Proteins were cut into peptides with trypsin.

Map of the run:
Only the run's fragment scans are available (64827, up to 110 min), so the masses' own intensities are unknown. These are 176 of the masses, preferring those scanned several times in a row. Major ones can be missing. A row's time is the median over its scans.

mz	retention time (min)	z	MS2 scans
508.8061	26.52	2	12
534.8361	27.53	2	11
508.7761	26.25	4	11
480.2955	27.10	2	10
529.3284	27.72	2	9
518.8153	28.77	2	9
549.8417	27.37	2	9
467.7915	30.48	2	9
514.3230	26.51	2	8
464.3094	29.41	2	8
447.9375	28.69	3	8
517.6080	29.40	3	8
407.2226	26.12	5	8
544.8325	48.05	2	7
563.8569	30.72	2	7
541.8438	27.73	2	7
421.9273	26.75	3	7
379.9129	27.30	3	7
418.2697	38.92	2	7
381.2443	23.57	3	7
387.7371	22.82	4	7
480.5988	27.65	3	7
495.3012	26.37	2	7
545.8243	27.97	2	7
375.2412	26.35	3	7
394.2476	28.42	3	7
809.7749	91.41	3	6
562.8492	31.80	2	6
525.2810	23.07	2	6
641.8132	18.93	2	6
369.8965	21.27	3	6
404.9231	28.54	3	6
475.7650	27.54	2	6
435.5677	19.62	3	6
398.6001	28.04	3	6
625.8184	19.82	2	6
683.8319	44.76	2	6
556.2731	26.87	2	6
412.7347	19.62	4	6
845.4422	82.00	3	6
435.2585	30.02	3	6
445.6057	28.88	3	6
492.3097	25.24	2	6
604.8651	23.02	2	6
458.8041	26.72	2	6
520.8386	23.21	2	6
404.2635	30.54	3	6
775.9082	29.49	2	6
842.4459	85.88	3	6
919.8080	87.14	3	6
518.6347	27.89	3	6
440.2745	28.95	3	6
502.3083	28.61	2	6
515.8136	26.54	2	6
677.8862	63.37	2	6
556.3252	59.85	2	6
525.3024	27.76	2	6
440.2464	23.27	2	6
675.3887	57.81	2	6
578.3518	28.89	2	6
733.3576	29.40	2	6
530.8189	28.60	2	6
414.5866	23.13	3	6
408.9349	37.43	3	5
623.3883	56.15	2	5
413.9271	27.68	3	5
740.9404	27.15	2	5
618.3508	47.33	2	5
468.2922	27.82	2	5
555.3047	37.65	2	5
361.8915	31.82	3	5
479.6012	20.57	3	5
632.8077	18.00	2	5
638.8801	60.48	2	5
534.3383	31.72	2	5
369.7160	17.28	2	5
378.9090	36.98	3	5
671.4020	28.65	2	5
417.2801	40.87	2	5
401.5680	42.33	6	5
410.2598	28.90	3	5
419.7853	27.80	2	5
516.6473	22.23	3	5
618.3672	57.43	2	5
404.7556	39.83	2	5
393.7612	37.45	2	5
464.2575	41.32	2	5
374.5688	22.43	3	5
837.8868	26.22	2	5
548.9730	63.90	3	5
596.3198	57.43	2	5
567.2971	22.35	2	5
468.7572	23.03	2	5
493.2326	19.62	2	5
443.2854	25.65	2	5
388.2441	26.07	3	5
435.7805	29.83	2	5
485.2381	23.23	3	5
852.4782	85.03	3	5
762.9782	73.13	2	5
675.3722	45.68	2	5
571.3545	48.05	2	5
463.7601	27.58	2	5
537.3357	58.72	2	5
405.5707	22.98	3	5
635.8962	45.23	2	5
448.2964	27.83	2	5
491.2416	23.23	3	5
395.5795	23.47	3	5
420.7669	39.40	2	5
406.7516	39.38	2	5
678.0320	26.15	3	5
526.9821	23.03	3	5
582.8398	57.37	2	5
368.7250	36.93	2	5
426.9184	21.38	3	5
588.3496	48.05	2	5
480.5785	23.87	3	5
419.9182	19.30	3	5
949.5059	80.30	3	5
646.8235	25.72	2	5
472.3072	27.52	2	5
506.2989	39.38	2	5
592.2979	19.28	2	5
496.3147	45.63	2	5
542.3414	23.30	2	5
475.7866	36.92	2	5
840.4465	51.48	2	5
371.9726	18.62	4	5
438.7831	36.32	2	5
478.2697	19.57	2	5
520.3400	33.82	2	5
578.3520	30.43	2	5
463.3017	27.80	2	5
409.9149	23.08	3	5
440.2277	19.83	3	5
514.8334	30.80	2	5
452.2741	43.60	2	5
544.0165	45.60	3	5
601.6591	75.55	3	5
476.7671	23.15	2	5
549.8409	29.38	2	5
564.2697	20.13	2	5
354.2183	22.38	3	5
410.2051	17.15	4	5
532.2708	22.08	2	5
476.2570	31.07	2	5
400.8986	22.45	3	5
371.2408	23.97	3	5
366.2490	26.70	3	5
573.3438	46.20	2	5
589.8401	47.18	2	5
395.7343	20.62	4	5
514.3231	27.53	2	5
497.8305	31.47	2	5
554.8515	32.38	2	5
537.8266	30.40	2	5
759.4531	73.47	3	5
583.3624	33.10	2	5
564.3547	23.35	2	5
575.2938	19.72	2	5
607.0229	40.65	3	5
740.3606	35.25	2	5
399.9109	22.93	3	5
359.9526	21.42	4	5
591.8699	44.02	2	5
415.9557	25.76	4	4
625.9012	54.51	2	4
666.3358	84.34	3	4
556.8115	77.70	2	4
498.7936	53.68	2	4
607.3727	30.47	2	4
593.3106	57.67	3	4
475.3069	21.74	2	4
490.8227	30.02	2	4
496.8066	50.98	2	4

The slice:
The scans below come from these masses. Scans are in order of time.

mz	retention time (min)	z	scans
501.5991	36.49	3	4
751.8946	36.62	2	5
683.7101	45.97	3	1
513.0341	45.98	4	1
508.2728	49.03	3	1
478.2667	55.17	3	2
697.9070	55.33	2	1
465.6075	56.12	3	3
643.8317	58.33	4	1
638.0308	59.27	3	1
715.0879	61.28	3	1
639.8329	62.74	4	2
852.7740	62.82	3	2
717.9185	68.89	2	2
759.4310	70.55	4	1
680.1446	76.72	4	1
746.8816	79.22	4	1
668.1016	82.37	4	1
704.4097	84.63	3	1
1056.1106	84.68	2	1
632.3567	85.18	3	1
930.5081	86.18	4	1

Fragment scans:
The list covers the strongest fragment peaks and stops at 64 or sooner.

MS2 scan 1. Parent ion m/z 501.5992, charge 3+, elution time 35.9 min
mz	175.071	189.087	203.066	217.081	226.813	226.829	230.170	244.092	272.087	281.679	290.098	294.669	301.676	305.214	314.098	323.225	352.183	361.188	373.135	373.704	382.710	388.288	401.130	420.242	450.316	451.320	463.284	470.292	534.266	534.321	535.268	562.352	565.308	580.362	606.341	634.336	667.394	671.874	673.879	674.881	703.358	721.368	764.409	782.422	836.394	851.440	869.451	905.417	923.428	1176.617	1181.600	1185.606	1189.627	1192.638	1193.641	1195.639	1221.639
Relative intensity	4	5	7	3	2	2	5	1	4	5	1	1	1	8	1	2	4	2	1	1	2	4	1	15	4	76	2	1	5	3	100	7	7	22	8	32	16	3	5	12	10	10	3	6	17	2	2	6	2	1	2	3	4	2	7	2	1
Possible peptides:
#1 [TMTpro]-N[Deamidated]DVSDSEK[TMTpro] (99%)
Peak labels:
y(1)	451.320
y(2)	580.362
y(3)	667.394
y(4)	782.422
y(5)	869.451
b(1)	420.242
b(2)	535.268
b(3)	634.336
b(4)	721.368
b(5)	836.394
b(6)	923.428
y(2)-18	562.352
y(2)-18(2+)	281.679
y(4)-18	764.409
y(4)-18(2+)	382.710
y(5)-18	851.440
b(4)-18	703.358
b(6)-18	905.417
a(3)	606.341
internal-SD-28	175.071
internal-SE-28	189.087
internal-SD	203.066
internal-SE	217.081
internal-SDS-18	272.087
internal-SDS	290.098
cleaved tag	305.214

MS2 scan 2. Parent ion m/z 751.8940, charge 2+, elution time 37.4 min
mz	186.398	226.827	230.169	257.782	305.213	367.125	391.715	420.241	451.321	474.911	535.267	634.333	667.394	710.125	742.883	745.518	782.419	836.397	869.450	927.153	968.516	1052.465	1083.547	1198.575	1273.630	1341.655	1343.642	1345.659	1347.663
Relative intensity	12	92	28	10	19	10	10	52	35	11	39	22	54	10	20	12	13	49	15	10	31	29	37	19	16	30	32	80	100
The same neutral mass as scan 1, at another charge. Shared peaks include scan 1's b(1), b(2), b(3), b(5), y(1), y(3), y(4) and y(5).
Possible peptides:
#1 [TMTpro]-N[Deamidated]DVSDSEK[TMTpro] (99%)
Peak labels:
y(1)	451.321
y(3)	667.394
y(4)	782.419
y(4)(2+)	391.715
y(5)	869.450
y(6)	968.516
y(7)	1083.547
b(1)	420.241
b(2)	535.267
b(3)	634.333
b(5)	836.397
b(7)	1052.465
prec-18(2+)	742.883
cleaved tag	305.213

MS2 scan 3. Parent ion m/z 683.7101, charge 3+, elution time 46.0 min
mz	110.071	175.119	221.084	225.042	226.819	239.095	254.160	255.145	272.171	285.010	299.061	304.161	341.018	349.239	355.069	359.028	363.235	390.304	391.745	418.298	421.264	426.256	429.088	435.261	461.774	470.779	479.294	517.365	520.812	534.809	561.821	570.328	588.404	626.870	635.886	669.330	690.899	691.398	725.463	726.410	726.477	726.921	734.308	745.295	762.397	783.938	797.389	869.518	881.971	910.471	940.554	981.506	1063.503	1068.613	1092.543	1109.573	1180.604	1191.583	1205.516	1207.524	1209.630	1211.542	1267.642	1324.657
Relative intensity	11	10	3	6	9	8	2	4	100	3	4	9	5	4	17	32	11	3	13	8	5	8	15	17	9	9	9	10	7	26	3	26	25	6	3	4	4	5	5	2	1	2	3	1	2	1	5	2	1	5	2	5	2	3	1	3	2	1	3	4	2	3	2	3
Possible peptides:
#1 [TMTpro]-IVAHGSAQALQANPDPR (99%)
Peak labels:
y(1)	175.119
y(2)	272.171
y(6)	669.330
y(7)	797.389
y(8)	910.471
y(9)	981.506
y(10)	1109.573
y(11)	1180.604
y(12)	1267.642
y(13)	1324.657
b(1)	418.298
b(2)	517.365
b(3)	588.404
b(4)	725.463
b(4)(2+)	363.235
b(5)(2+)	391.745
b(6)	869.518
b(6)(2+)	435.261
b(7)	940.554
b(7)(2+)	470.779
b(8)	1068.613
b(8)(2+)	534.809
b(9)(2+)	570.328
b(10)(2+)	626.870
b(11)(2+)	690.899
y(2)-18	254.160
y(2)-17	255.145
y(10)-17	1092.543
b(6)-18(2+)	426.256
b(7)-18(2+)	461.774
a(1)	390.304
immonium H	110.071
b(11)(2+) 13C	691.398

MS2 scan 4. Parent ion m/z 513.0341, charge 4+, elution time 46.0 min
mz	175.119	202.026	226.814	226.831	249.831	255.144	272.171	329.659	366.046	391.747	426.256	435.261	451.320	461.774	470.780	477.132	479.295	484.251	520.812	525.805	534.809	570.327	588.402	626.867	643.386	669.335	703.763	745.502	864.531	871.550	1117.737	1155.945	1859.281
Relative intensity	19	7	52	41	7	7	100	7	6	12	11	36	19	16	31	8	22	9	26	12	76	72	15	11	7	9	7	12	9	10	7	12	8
The same neutral mass as scan 3, at another charge and at about the same time. Shared peaks include scan 3's b(6)(2+), b(7)(2+), b(8)(2+), b(9)(2+), b(10)(2+), y(1), y(2) and y(6).
Possible peptides:
#1 [TMTpro]-IVAHGSAQALQANPDPR (99%)
Peak labels:
y(1)	175.119
y(2)	272.171
y(4)	484.251
y(6)	669.335
b(3)	588.402
b(5)(2+)	391.747
b(6)(2+)	435.261
b(7)(2+)	470.780
b(8)(2+)	534.809
b(9)(2+)	570.327
b(10)(2+)	626.867
y(2)-17	255.144
b(6)-18(2+)	426.256
b(7)-18(2+)	461.774
b(8)-18(2+)	525.805

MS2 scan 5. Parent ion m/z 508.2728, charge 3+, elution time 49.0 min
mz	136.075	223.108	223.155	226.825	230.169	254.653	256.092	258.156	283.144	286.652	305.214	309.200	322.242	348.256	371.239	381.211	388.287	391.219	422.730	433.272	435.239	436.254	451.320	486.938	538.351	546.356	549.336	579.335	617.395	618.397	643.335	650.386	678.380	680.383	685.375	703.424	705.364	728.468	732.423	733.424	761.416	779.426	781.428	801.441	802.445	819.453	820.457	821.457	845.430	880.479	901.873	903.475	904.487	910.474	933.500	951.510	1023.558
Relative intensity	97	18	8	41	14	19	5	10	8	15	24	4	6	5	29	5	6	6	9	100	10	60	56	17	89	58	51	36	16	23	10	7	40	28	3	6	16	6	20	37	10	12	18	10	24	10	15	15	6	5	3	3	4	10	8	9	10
Possible peptides:
#1 [TMTpro]-MLETTAHIM[Oxidation]R (99%)
Peak labels:
y(3)	435.239
y(4)(2+)	286.652
y(5)	643.335
y(7)	845.430
b(1)	436.254
b(2)	549.336
b(3)	678.380
b(4)	779.426
b(5)	880.479
b(6)	951.510
y(2)-64	258.156
y(3)-64	371.239
y(4)-64(2+)	254.653
y(5)-64	579.335
y(6)-64	680.383
y(7)-64	781.428
y(8)-64	910.474
y(9)-64	1023.558
b(4)-18	761.416
b(6)-18	933.500
a(3)	650.386
prec-64(3+)	486.938
cleaved tag	305.214
Likely interfering peptide: [TMTpro]-QLADSYSK[TMTpro] (3+, m/z 507.29): y(1) 451.320, y(2) 538.351, b(2) 546.356, b(3) 617.395, b(4) 732.423, b(5) 819.453, y(5) 903.475

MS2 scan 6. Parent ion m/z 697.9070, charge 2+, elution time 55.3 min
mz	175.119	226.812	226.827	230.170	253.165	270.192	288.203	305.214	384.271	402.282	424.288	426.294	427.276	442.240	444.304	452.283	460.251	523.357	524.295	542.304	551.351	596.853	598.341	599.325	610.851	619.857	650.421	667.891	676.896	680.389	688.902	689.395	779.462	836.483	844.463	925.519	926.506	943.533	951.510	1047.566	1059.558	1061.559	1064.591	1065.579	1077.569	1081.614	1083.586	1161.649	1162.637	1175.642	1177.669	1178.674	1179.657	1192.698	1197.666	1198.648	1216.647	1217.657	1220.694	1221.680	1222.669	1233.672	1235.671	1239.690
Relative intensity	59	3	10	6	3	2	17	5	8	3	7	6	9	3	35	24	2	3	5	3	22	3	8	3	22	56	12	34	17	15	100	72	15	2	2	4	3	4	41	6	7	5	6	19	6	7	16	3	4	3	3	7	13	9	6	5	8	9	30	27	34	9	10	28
Possible peptides:
#1 [TMTpro]-FVVEGDLRR (99%)
Peak labels:
y(1)	175.119
y(3)	444.304
y(7)	844.463
y(8)	943.533
b(1)	452.283
b(2)	551.351
b(3)	650.421
b(4)	779.462
b(5)	836.483
b(6)	951.510
b(7)	1064.591
b(8)	1220.694
b(8)(2+)	610.851
y(3)-18	426.294
y(3)-17	427.276
y(4)-17	542.304
y(5)-18	598.341
y(5)-17	599.325
y(8)-18	925.519
y(8)-17	926.506
a(1)	424.288
a(2)	523.357
a(8)	1192.698
prec-18(2+)	688.902
prec-17(2+)	689.395
internal-LR	270.192
internal-GDLR	442.240
cleaved tag	305.214

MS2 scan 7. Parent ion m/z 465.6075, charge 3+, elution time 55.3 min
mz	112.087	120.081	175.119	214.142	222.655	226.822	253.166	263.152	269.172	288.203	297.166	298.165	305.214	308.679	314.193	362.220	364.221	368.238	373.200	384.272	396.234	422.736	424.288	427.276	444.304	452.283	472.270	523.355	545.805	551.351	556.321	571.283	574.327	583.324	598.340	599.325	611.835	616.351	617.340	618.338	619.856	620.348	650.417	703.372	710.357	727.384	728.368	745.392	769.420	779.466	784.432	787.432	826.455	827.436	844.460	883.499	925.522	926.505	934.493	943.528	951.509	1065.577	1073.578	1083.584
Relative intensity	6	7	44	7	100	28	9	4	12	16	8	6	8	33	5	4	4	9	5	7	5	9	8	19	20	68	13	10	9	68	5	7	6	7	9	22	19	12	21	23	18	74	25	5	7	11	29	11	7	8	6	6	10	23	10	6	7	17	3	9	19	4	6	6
The same neutral mass as scan 6, in a different charge state and at about the same time. Recurring here: that scan's b(2), b(3), b(4), b(6), y(1), y(3), y(7) and y(8).
Possible peptides:
#1 [TMTpro]-FVVEGDLRR (99%)
Peak labels:
y(1)	175.119
y(3)	444.304
y(3)(2+)	222.655
y(5)	616.351
y(5)(2+)	308.679
y(6)	745.392
y(6)(2+)	373.200
y(7)	844.460
y(7)(2+)	422.736
y(8)	943.528
y(8)(2+)	472.270
b(1)	452.283
b(2)	551.351
b(3)	650.417
b(4)	779.466
b(6)	951.509
y(2)-17	314.193
y(3)-17	427.276
y(3)-17(2+)	214.142
y(5)-18	598.340
y(5)-17	599.325
y(6)-18	727.384
y(6)-17	728.368
y(7)-18	826.455
y(7)-17	827.436
y(8)-18	925.522
y(8)-17	926.505
a(1)	424.288
a(2)	523.355
immonium R-17	112.087
immonium F	120.081
cleaved tag	305.214

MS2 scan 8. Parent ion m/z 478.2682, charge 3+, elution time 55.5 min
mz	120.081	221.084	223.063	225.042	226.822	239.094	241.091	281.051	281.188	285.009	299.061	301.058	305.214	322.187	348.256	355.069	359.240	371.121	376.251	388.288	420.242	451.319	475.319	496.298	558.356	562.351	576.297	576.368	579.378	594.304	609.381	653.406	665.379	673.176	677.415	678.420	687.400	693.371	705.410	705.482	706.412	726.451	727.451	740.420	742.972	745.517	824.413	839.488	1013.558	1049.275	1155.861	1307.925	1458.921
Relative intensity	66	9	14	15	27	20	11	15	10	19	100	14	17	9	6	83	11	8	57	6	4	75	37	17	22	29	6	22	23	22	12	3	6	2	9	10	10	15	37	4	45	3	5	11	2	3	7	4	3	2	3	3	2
Possible peptides:
#1 [TMTpro]-DSSVMLHLAR (90%)
Peak labels:
y(3)	359.240
y(4)	496.298
y(5)	609.381
y(6)	740.420
y(7)	839.488
y(9)	1013.558
b(1)	420.242
b(3)	594.304
b(4)	693.371
b(5)	824.413
b(3)-18	576.297
a(4)	665.379
cleaved tag	305.214

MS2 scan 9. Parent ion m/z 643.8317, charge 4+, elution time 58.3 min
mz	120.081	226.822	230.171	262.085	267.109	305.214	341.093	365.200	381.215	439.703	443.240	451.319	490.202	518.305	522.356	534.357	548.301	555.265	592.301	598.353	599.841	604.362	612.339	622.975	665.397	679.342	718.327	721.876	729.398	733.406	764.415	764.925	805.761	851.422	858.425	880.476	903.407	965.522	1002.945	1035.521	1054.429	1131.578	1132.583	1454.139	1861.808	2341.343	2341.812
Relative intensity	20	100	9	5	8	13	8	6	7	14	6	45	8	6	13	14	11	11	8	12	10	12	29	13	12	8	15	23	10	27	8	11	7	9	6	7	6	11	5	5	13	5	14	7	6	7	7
Possible peptides:
#1 [TMTpro]-NEMSK[TMTpro]EDMQAAMM[Oxidation]K[TMTpro] (95%)
Peak labels:
y(1)	451.319
y(2)	598.353
y(3)	729.398
y(3)(2+)	365.200
b(2)	548.301
b(3)	679.342
b(5)(2+)	599.841
b(7)(2+)	721.876
b(9)(2+)	851.422
y(2)-64	534.357
y(3)-64	665.397
internal-SK[TMTpro]ED	764.415
cleaved tag	305.214

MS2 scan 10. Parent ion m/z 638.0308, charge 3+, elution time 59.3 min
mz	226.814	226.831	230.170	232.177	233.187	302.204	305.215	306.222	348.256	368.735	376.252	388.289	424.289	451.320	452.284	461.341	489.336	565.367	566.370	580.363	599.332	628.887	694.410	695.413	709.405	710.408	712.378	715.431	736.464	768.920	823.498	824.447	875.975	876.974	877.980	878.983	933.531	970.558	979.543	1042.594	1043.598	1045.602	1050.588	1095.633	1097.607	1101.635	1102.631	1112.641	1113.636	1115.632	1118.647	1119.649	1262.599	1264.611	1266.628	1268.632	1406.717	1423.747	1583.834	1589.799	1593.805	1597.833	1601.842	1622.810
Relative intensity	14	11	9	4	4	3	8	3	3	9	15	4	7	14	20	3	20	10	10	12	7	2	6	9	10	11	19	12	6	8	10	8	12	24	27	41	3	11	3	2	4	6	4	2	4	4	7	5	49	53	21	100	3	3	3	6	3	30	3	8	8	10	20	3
Possible peptides:
#1 [TMTpro]-ALPEFAQDK[TMTpro]ER (99%)
Peak labels:
y(3)	736.464
y(3)(2+)	368.735
y(5)	979.543
y(6)	1050.588
y(7)(2+)	599.332
y(9)	1423.747
y(9)(2+)	712.378
y(10)(2+)	768.920
b(1)	376.252
b(2)	489.336
b(4)	715.431
b(6)	933.531
y(9)-17	1406.717
a(1)	348.256
a(2)	461.341
cleaved tag	305.215

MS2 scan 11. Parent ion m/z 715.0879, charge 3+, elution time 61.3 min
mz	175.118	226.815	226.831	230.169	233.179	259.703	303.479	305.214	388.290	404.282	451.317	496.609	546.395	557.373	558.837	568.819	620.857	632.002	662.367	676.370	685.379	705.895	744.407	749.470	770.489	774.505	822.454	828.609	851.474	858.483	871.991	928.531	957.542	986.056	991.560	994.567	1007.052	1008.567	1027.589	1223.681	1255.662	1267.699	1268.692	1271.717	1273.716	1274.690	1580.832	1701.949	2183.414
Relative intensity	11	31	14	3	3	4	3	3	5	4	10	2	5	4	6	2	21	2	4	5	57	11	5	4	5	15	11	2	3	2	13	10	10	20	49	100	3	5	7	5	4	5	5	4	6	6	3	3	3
Possible peptides:
#1 K[TMTpro]LLDEGRAGENVGVLLR (50%)
#2 [TMTpro]-KLLDEGRAGENVGVLLR (45%)
Localization is not certain.
Peak labels for the leading candidate:
y(1)	175.118
y(5)	557.373
y(7)	770.489
y(10)	1027.589
y(12)(2+)	620.857
y(13)(2+)	685.379
b(2)	546.395
b(4)	774.505
b(7)(2+)	558.837
b(11)(2+)	744.407
b(13)(2+)	822.454
b(14)(2+)	871.991
b(15)(2+)	928.531
y(12)-17	1223.681
y(13)-18(2+)	676.370
y(15)-17	1580.832
cleaved tag	305.214

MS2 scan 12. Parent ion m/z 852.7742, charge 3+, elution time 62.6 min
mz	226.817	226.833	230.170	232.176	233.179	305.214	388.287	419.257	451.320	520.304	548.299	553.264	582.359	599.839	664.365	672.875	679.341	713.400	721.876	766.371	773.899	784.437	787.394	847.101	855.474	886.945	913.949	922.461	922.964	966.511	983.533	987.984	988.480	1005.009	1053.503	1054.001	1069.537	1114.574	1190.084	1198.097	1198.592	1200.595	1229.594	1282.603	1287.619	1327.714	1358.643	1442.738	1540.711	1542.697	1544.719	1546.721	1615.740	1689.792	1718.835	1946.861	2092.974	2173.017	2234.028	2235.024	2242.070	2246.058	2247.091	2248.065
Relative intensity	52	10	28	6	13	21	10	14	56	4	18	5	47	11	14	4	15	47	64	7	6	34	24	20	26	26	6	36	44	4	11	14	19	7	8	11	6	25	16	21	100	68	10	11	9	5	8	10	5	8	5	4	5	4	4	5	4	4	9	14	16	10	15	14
Relative to scan 9, the neutral mass is about 16.00 Da lighter. The peaks in common include that scan's b(2), b(3), b(5)(2+), b(7)(2+) and y(1). Moved by the same mass: scan 9's y(2) to 582.359, y(3) to 713.400.
Possible peptides:
#1 [TMTpro]-NEMSK[TMTpro]EDMQAAMMK[TMTpro] (99%)
Peak labels:
y(1)	451.320
y(2)	582.359
y(3)	713.400
y(4)	784.437
y(5)	855.474
y(6)	983.533
y(7)	1114.574
y(8)	1229.594
y(9)	1358.643
y(12)(2+)	1005.009
y(13)(2+)	1069.537
b(1)	419.257
b(2)	548.299
b(3)	679.341
b(4)	766.371
b(5)(2+)	599.839
b(6)	1327.714
b(6)(2+)	664.365
b(7)	1442.738
b(7)(2+)	721.876
b(8)(2+)	787.394
b(10)(2+)	886.945
b(11)(2+)	922.461
b(12)(2+)	987.984
b(13)(2+)	1053.503
y(6)-17	966.511
b(11)-17(2+)	913.949
a(2)	520.304
prec-17(3+)	847.101
cleaved tag	305.214
b(11)(2+) 13C	922.964
b(12)(2+) 13C	988.480
b(13)(2+) 13C	1054.001

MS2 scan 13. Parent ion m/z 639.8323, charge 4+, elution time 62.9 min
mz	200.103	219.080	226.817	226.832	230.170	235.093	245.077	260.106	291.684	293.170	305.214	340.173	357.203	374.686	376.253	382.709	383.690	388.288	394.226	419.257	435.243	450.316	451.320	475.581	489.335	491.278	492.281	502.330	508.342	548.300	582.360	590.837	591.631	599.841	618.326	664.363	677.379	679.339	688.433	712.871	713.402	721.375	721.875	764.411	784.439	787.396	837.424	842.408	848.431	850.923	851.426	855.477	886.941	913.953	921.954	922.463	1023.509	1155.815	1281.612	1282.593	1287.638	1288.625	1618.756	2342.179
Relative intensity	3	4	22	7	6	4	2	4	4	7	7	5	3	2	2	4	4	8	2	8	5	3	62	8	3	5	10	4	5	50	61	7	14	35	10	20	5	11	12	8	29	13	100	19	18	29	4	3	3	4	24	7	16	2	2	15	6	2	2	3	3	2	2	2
Same neutral mass as scan 12, at another charge and at about the same time. Recurring here: that scan's b(8)(2+), b(10)(2+), b(11)(2+), y(1), y(2), y(3), y(4) and y(5).
Possible peptides:
#1 [TMTpro]-NEMSK[TMTpro]EDMQAAMMK[TMTpro] (99%)
Peak labels:
y(1)	451.320
y(2)	582.360
y(2)(2+)	291.684
y(3)	713.402
y(3)(2+)	357.203
y(4)	784.439
y(5)	855.477
b(1)	419.257
b(2)	548.300
b(3)	679.339
b(5)(2+)	599.841
b(6)(2+)	664.363
b(7)(2+)	721.875
b(8)(2+)	787.396
b(9)(2+)	851.426
b(10)(2+)	886.941
b(11)(2+)	922.463
b(5)-18(2+)	590.837
b(7)-18(2+)	712.871
b(11)-17(2+)	913.953
internal-QA	200.103
internal-MS	219.080
internal-ED	245.077
internal-MQ	260.106
internal-K[TMTpro]ED	677.379
internal-SK[TMTpro]ED	764.411
cleaved tag	305.214

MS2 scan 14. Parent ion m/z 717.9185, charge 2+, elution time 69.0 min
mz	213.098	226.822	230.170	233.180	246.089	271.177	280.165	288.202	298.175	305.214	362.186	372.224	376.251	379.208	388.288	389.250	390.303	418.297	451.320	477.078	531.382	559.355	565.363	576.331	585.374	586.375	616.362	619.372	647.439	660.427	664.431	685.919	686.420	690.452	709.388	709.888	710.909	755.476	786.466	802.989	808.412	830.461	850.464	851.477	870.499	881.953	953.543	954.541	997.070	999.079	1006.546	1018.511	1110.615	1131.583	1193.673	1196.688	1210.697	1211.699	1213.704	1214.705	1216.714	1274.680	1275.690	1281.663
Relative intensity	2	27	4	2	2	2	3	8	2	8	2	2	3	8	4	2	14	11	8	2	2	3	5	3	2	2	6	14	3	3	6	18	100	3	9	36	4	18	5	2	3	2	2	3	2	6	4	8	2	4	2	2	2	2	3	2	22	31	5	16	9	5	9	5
Possible peptides:
#1 [TMTpro]-IM[Oxidation]DGLPVTIR (90%)
Peak labels:
y(2)	288.202
y(3)	389.250
y(5)	585.374
y(7)	755.476
y(8)	870.499
b(1)	418.297
b(5)	850.464
y(2)-17	271.177
y(3)-17	372.224
y(9)-64	953.543
b(3)-64	616.362
b(5)-64	786.466
a(1)	390.303
prec-64(2+)	685.919
cleaved tag	305.214

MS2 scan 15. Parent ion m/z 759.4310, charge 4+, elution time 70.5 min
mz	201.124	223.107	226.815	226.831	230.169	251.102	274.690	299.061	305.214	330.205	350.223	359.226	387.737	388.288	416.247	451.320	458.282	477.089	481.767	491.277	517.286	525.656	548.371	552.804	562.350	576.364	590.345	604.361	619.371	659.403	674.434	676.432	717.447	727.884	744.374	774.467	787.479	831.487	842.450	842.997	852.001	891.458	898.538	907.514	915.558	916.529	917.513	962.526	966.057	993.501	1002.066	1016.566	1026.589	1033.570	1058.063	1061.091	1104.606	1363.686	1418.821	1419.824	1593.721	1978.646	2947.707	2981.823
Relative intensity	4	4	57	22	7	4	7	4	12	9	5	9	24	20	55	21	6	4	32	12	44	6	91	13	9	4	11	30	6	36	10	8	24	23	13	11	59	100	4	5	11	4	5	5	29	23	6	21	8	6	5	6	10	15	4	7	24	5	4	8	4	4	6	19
Possible peptides:
#1 [TMTpro]-GEILGGMAAVEQ[Deamidated]PEK[TMTpro]PAAQPK[TMTpro] (99%)
Peak labels:
y(1)	451.320
y(2)	548.371
y(2)(2+)	274.690
y(3)	676.432
y(6)	915.558
y(6)(2+)	458.282
y(7)(2+)	674.434
y(9)(2+)	787.479
y(10)(2+)	852.001
y(11)(2+)	916.529
y(12)(2+)	966.057
b(2)	491.277
b(3)	604.361
b(4)	717.447
b(5)	774.467
b(6)	831.487
b(7)	962.526
b(8)	1033.570
b(9)	1104.606
y(3)-17	659.403
y(3)-17(2+)	330.205
y(6)-17	898.538
y(10)-18(2+)	842.997
y(11)-18(2+)	907.514
a(3)	576.364
internal-EK[TMTpro]	562.350
cleaved tag	305.214

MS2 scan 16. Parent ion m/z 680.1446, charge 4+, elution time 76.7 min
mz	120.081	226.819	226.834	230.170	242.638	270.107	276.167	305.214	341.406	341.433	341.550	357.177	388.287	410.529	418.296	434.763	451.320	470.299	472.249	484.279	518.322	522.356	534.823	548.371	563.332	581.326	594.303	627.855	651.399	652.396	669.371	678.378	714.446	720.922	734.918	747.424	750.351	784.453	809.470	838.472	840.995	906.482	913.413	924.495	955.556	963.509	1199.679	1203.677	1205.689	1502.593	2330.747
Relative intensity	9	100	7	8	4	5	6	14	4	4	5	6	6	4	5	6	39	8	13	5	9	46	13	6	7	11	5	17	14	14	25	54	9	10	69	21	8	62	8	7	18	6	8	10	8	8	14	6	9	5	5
Possible peptides:
#1 [TMTpro]-MAK[TMTpro]EGETLVLLDGTEAK[TMTpro] (99%)
Peak labels:
y(1)	451.320
y(2)	522.356
y(3)	651.399
y(5)	809.470
y(6)	924.495
b(3)(2+)	470.299
b(4)(2+)	534.823
b(5)(2+)	563.332
b(6)(2+)	627.855
b(7)(2+)	678.378
b(8)(2+)	734.918
b(9)(2+)	784.453
b(10)(2+)	840.995
y(6)-18	906.482
b(7)-18(2+)	669.371
cleaved tag	305.214

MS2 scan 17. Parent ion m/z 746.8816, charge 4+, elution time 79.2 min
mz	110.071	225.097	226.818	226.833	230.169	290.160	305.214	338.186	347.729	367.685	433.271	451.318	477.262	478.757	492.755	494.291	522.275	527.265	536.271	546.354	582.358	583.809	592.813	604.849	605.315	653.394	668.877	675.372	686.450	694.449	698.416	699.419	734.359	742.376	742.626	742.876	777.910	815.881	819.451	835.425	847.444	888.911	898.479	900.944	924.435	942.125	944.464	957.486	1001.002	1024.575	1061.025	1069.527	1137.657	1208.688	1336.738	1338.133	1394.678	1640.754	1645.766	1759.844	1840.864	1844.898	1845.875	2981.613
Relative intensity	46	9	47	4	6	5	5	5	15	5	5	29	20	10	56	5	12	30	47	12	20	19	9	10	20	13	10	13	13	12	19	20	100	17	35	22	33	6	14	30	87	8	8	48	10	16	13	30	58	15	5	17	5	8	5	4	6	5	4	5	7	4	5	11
Possible peptides:
#1 [TMTpro]-GDQEIHSLMDSMQAISQDSK[TMTpro]R (99%)
Peak labels:
y(3)	694.449
y(3)(2+)	347.729
y(6)	1024.575
y(7)	1137.657
y(8)	1208.688
y(8)(2+)	604.849
y(9)	1336.738
y(9)(2+)	668.877
y(11)(2+)	777.910
y(12)(2+)	835.425
y(13)(2+)	900.944
y(14)(2+)	957.486
y(15)(2+)	1001.002
y(16)(2+)	1069.527
b(2)	477.262
b(3)	605.315
b(4)	734.359
b(5)	847.444
b(6)(2+)	492.755
b(7)(2+)	536.271
b(8)(2+)	592.813
b(13)(2+)	888.911
b(14)(2+)	924.435
y(16)-17(2+)	1061.025
b(7)-18(2+)	527.265
b(8)-18(2+)	583.809
b(12)-18(2+)	815.881
a(5)	819.451
prec-18(4+)	742.376
prec-17(4+)	742.626
internal-HS	225.097
immonium H	110.071
cleaved tag	305.214
prec-17(4+) 13C	742.876

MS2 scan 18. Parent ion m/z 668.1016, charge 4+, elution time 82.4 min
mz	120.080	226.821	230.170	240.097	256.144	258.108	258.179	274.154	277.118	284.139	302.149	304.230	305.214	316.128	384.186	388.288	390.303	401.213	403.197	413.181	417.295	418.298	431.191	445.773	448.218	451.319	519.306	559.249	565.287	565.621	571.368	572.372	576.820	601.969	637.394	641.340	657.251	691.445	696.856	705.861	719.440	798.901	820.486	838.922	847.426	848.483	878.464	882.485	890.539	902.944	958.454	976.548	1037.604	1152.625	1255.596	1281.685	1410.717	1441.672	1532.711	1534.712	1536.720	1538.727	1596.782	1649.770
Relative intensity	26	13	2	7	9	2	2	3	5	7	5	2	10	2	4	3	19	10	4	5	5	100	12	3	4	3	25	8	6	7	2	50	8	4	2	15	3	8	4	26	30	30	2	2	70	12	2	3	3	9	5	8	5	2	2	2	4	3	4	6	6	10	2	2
Possible peptides:
#1 [TMTpro]-IPGFEQPWEEDFGK[TMTpro]PER (99%)
Peak labels:
y(3)	401.213
y(5)	890.539
y(5)(2+)	445.773
y(6)	1037.604
y(6)(2+)	519.306
y(7)	1152.625
y(7)(2+)	576.820
y(8)	1281.685
y(8)(2+)	641.340
y(9)	1410.717
y(9)(2+)	705.861
y(10)	1596.782
y(10)(2+)	798.901
y(11)(2+)	847.426
y(11)(3+)	565.287
b(1)	418.298
b(3)	572.372
b(4)	719.440
b(5)	848.483
b(6)	976.548
y(3)-17	384.186
y(9)-18(2+)	696.856
y(11)-17(2+)	838.922
y(12)-17(2+)	902.944
a(1)	390.303
a(4)	691.445
a(5)	820.486
internal-EQ-18	240.097
internal-PW-28	256.144
internal-EQ	258.108
internal-FE	277.118
internal-PW	284.139
internal-PGF	302.149
internal-WE	316.128
internal-PWE	413.181
internal-PGFE	431.191
internal-PGFEQ	559.249
internal-FGK[TMTpro]	637.394
internal-PWEED	657.251
immonium F	120.080
cleaved tag	305.214
y(11)(3+) 13C	565.621

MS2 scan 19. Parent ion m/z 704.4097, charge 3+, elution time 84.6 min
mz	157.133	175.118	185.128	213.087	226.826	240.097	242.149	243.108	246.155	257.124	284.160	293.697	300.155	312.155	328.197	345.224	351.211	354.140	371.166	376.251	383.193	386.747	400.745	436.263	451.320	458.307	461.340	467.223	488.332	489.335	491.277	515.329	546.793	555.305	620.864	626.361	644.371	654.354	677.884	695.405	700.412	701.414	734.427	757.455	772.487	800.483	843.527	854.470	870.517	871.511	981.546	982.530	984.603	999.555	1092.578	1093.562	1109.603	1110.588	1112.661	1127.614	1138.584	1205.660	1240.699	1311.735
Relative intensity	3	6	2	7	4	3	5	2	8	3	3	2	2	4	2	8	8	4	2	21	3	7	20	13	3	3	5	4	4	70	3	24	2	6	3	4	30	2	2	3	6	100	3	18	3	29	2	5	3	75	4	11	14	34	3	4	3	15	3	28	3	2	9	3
Possible peptides:
#1 [TMTpro]-AIPDVALQQNIEGLVAR (99%)
Peak labels:
y(1)	175.118
y(2)	246.155
y(3)	345.224
y(4)	458.307
y(5)	515.329
y(6)	644.371
y(7)	757.455
y(9)	999.555
y(10)	1127.614
y(12)	1311.735
b(1)	376.251
b(2)	489.335
b(4)	701.414
b(5)	800.483
b(6)	871.511
b(7)	984.603
b(8)	1112.661
y(3)-17	328.197
y(6)-18	626.361
y(8)-17	854.470
y(9)-18	981.546
y(9)-17	982.530
y(9)-18(2+)	491.277
y(10)-18	1109.603
y(10)-17	1110.588
y(10)-18(2+)	555.305
a(2)	461.340
a(5)	772.487
a(6)	843.527
internal-AL-28	157.133
internal-AL	185.128
internal-PD	213.087
internal-LQ	242.149
internal-QN	243.108
internal-QQ	257.124
internal-IEG	300.155
internal-PDV	312.155
internal-QQN	371.166
internal-PDVA	383.193

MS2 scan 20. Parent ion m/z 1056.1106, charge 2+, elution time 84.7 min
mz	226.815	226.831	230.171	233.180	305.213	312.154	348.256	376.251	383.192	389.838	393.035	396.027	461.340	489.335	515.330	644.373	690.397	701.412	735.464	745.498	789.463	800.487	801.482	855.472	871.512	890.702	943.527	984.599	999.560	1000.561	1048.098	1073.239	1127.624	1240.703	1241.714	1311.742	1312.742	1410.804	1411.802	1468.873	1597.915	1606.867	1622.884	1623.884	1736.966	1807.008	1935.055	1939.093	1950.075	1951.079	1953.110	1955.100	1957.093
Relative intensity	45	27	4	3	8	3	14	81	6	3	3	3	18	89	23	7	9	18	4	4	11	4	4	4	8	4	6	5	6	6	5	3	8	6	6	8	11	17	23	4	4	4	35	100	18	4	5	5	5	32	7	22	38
Same neutral mass as scan 19, in a different charge state and at about the same time. The peaks in common include that scan's b(5), b(6), b(7), y(5), y(6), y(9), y(10) and y(12).
Possible peptides:
#1 [TMTpro]-AIPDVALQQNIEGLVAR (99%)
Peak labels:
y(5)	515.330
y(6)	644.373
y(9)	999.560
y(10)	1127.624
y(12)	1311.742
y(13)	1410.804
y(15)	1622.884
b(1)	376.251
b(2)	489.335
b(4)	701.412
b(5)	800.487
b(6)	871.512
b(7)	984.599
b(9)	1240.703
a(1)	348.256
a(2)	461.340
internal-PDV	312.154
internal-PDVA	383.192
cleaved tag	305.213
y(9) 13C	1000.561
b(9) 13C	1241.714
y(12) 13C	1312.742
y(13) 13C	1411.802

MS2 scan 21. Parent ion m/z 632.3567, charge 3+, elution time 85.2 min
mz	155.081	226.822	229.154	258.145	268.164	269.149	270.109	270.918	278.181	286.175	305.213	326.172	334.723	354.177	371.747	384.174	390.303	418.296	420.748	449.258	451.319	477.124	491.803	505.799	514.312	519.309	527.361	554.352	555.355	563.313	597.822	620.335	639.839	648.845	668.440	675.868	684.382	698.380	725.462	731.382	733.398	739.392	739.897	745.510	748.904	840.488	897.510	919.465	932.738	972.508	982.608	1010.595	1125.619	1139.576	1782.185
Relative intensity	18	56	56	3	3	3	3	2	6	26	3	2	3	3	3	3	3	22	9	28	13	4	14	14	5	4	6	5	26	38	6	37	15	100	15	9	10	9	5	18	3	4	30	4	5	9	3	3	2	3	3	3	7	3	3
Possible peptides:
#1 [TMTpro]-LHIGDGLDNGVTIGPL (99%)
Peak labels:
y(2)	229.154
y(3)	286.175
b(1)	418.296
b(2)	555.355
b(2)(2+)	278.181
b(3)	668.440
b(3)(2+)	334.723
b(4)	725.462
b(5)	840.488
b(5)(2+)	420.748
b(6)	897.510
b(6)(2+)	449.258
b(7)	1010.595
b(7)(2+)	505.799
b(8)	1125.619
b(8)(2+)	563.313
b(9)(2+)	620.335
b(10)(2+)	648.845
b(11)(2+)	698.380
b(12)(2+)	748.904
y(3)-18	268.164
b(10)-18(2+)	639.839
b(12)-18(2+)	739.897
a(1)	390.303
a(2)	527.361
internal-GP	155.081
internal-GVT	258.145
cleaved tag	305.213

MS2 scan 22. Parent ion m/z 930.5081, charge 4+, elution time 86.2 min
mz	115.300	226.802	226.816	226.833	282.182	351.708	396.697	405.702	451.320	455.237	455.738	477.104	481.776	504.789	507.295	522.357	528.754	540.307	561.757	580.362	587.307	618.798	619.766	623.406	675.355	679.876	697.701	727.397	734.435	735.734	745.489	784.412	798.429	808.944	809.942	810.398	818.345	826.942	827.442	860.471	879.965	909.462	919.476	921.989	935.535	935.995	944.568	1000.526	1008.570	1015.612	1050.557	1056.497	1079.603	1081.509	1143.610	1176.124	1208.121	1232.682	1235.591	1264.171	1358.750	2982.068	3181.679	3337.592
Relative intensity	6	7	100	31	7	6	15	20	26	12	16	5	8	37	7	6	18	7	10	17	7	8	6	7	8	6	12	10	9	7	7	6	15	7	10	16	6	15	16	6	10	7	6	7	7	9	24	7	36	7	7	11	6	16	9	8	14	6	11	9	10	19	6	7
Possible peptides:
#1 [TMTpro]-AGTEM[Dioxidation]VMPGDK[TMTpro]IEVSVELIAPIAM[Oxidation]EK[TMTpro] (25%)
#2 [TMTpro]-AGTEMVM[Dioxidation]PGDK[TMTpro]IEVSVELIAPIAM[Oxidation]EK[TMTpro] (15%)
#3 something else (60%)
Localization is not certain.
Peak labels for the leading candidate:
y(1)	451.320
y(2)	580.362
y(3)	727.397
y(4)	798.429
y(6)	1008.570
y(6)(2+)	504.789
y(7)	1079.603
y(7)(2+)	540.307
b(7)	1056.497
b(12)(2+)	935.995
b(13)(2+)	1000.526
b(18)(2+)	1264.171
y(4)-64	734.435
y(6)-64	944.568
y(7)-64	1015.612
internal-IAP	282.182

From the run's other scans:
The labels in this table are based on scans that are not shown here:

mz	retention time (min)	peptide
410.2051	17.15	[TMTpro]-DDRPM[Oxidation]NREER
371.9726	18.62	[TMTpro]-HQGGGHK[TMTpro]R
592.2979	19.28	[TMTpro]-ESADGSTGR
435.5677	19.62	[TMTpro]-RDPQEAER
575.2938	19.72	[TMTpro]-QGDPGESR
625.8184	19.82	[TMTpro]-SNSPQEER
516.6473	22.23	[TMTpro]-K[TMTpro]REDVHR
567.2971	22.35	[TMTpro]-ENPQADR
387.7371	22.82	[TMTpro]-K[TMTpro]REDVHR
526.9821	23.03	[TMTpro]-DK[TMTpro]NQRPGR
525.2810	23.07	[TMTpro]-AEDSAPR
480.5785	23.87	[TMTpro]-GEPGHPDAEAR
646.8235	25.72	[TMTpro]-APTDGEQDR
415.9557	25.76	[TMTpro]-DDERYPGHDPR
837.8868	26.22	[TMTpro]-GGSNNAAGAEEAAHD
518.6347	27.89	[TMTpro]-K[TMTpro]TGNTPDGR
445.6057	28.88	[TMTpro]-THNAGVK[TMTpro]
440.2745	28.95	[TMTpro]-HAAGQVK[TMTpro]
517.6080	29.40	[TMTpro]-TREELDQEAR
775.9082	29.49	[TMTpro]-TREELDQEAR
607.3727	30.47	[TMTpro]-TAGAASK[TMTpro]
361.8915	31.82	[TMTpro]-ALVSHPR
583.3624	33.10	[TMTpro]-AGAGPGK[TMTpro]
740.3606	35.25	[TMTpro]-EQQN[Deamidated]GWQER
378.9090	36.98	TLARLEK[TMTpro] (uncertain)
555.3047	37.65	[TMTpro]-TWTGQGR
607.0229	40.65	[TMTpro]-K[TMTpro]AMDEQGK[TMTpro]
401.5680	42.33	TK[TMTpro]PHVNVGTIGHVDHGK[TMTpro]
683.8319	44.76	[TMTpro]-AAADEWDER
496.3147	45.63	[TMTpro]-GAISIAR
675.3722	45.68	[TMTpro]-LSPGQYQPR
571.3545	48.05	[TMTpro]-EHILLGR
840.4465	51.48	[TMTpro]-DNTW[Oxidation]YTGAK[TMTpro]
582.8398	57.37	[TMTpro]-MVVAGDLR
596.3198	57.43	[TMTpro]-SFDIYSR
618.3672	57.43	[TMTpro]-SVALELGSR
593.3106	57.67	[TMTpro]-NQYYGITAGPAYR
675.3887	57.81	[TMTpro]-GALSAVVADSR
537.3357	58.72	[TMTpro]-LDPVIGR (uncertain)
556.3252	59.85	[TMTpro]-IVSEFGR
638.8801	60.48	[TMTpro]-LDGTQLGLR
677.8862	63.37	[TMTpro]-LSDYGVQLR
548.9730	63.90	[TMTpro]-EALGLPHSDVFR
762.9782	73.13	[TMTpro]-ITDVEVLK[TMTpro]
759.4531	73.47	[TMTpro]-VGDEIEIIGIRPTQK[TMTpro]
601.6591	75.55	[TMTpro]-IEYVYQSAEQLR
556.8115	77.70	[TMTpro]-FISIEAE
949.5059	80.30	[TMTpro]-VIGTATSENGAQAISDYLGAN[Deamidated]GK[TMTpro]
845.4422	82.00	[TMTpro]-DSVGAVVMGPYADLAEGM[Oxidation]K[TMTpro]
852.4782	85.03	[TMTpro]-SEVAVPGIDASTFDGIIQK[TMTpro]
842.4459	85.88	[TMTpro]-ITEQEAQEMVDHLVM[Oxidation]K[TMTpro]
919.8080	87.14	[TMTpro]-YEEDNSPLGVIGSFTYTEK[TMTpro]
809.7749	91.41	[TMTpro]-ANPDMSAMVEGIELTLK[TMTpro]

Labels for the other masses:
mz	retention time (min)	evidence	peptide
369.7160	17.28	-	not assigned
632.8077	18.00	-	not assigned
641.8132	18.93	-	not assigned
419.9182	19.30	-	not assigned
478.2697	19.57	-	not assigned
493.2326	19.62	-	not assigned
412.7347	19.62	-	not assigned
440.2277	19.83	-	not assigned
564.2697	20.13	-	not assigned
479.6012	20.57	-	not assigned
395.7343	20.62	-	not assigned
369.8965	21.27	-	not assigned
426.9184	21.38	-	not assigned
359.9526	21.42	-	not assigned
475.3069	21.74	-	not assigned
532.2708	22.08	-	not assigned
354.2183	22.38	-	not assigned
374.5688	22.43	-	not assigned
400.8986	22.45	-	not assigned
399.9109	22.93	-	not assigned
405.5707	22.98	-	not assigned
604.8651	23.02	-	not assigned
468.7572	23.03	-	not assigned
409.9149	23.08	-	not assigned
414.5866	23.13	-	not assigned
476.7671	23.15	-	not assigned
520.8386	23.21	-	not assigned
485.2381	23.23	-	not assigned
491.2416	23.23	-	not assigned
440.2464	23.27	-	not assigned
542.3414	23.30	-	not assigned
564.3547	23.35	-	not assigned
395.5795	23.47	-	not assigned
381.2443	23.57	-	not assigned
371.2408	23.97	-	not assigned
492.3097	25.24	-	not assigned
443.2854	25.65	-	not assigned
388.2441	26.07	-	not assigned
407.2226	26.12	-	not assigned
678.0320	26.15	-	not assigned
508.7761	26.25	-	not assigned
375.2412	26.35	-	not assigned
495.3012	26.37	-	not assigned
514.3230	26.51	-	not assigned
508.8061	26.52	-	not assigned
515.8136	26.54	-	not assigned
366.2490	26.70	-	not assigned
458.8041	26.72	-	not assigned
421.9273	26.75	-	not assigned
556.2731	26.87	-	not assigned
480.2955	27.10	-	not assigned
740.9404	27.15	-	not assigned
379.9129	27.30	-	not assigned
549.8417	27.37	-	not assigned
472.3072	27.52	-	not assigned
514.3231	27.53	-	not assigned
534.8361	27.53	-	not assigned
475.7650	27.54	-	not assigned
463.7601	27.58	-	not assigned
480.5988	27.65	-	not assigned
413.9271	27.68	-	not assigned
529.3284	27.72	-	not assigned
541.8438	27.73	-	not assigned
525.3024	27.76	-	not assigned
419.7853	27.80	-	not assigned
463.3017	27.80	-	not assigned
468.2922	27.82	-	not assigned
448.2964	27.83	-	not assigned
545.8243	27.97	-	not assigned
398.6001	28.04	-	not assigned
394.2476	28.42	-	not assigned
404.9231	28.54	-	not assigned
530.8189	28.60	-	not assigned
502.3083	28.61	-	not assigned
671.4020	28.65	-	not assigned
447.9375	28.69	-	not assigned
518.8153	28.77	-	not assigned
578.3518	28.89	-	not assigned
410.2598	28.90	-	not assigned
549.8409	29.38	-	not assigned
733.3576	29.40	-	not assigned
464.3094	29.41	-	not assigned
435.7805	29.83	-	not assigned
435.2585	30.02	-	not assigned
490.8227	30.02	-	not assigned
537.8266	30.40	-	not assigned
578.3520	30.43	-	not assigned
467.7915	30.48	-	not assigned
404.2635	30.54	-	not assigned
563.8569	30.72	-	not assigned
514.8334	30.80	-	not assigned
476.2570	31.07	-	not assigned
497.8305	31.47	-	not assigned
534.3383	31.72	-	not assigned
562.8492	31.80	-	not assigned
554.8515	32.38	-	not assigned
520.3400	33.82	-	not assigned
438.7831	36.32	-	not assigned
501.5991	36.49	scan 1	[TMTpro]-N[Deamidated]DVSDSEK[TMTpro]
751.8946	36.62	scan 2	[TMTpro]-N[Deamidated]DVSDSEK[TMTpro]
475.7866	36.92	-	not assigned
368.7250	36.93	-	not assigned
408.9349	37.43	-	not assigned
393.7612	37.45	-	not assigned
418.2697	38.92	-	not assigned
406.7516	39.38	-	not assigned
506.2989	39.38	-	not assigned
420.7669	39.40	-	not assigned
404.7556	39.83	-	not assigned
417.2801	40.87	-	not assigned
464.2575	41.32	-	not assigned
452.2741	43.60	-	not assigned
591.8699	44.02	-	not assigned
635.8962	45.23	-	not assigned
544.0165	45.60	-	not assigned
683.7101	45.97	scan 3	[TMTpro]-IVAHGSAQALQANPDPR
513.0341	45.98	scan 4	[TMTpro]-IVAHGSAQALQANPDPR
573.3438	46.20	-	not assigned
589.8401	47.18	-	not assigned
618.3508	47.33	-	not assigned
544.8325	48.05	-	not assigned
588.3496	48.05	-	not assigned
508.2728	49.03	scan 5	[TMTpro]-MLETTAHIM[Oxidation]R
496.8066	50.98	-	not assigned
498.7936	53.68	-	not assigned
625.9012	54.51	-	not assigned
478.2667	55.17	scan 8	[TMTpro]-DSSVMLHLAR
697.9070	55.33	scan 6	[TMTpro]-FVVEGDLRR
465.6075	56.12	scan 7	[TMTpro]-FVVEGDLRR
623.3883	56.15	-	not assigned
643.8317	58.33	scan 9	[TMTpro]-NEMSK[TMTpro]EDMQAAMM[Oxidation]K[TMTpro]
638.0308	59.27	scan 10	[TMTpro]-ALPEFAQDK[TMTpro]ER
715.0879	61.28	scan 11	K[TMTpro]LLDEGRAGENVGVLLR (site uncertain)
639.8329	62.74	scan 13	[TMTpro]-NEMSK[TMTpro]EDMQAAMMK[TMTpro]
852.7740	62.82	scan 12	[TMTpro]-NEMSK[TMTpro]EDMQAAMMK[TMTpro]
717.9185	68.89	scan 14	[TMTpro]-IM[Oxidation]DGLPVTIR
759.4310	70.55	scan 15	[TMTpro]-GEILGGMAAVEQ[Deamidated]PEK[TMTpro]PAAQPK[TMTpro]
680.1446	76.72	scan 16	[TMTpro]-MAK[TMTpro]EGETLVLLDGTEAK[TMTpro]
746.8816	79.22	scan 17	[TMTpro]-GDQEIHSLMDSMQAISQDSK[TMTpro]R
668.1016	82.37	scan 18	[TMTpro]-IPGFEQPWEEDFGK[TMTpro]PER
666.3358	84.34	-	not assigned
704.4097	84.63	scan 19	[TMTpro]-AIPDVALQQNIEGLVAR
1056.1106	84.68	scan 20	[TMTpro]-AIPDVALQQNIEGLVAR
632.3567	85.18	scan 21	[TMTpro]-LHIGDGLDNGVTIGPL
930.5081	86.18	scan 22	[TMTpro]-AGTEM[Dioxidation]VMPGDK[TMTpro]IEVSVELIAPIAM[Oxidation]EK[TMTpro] (only a guess)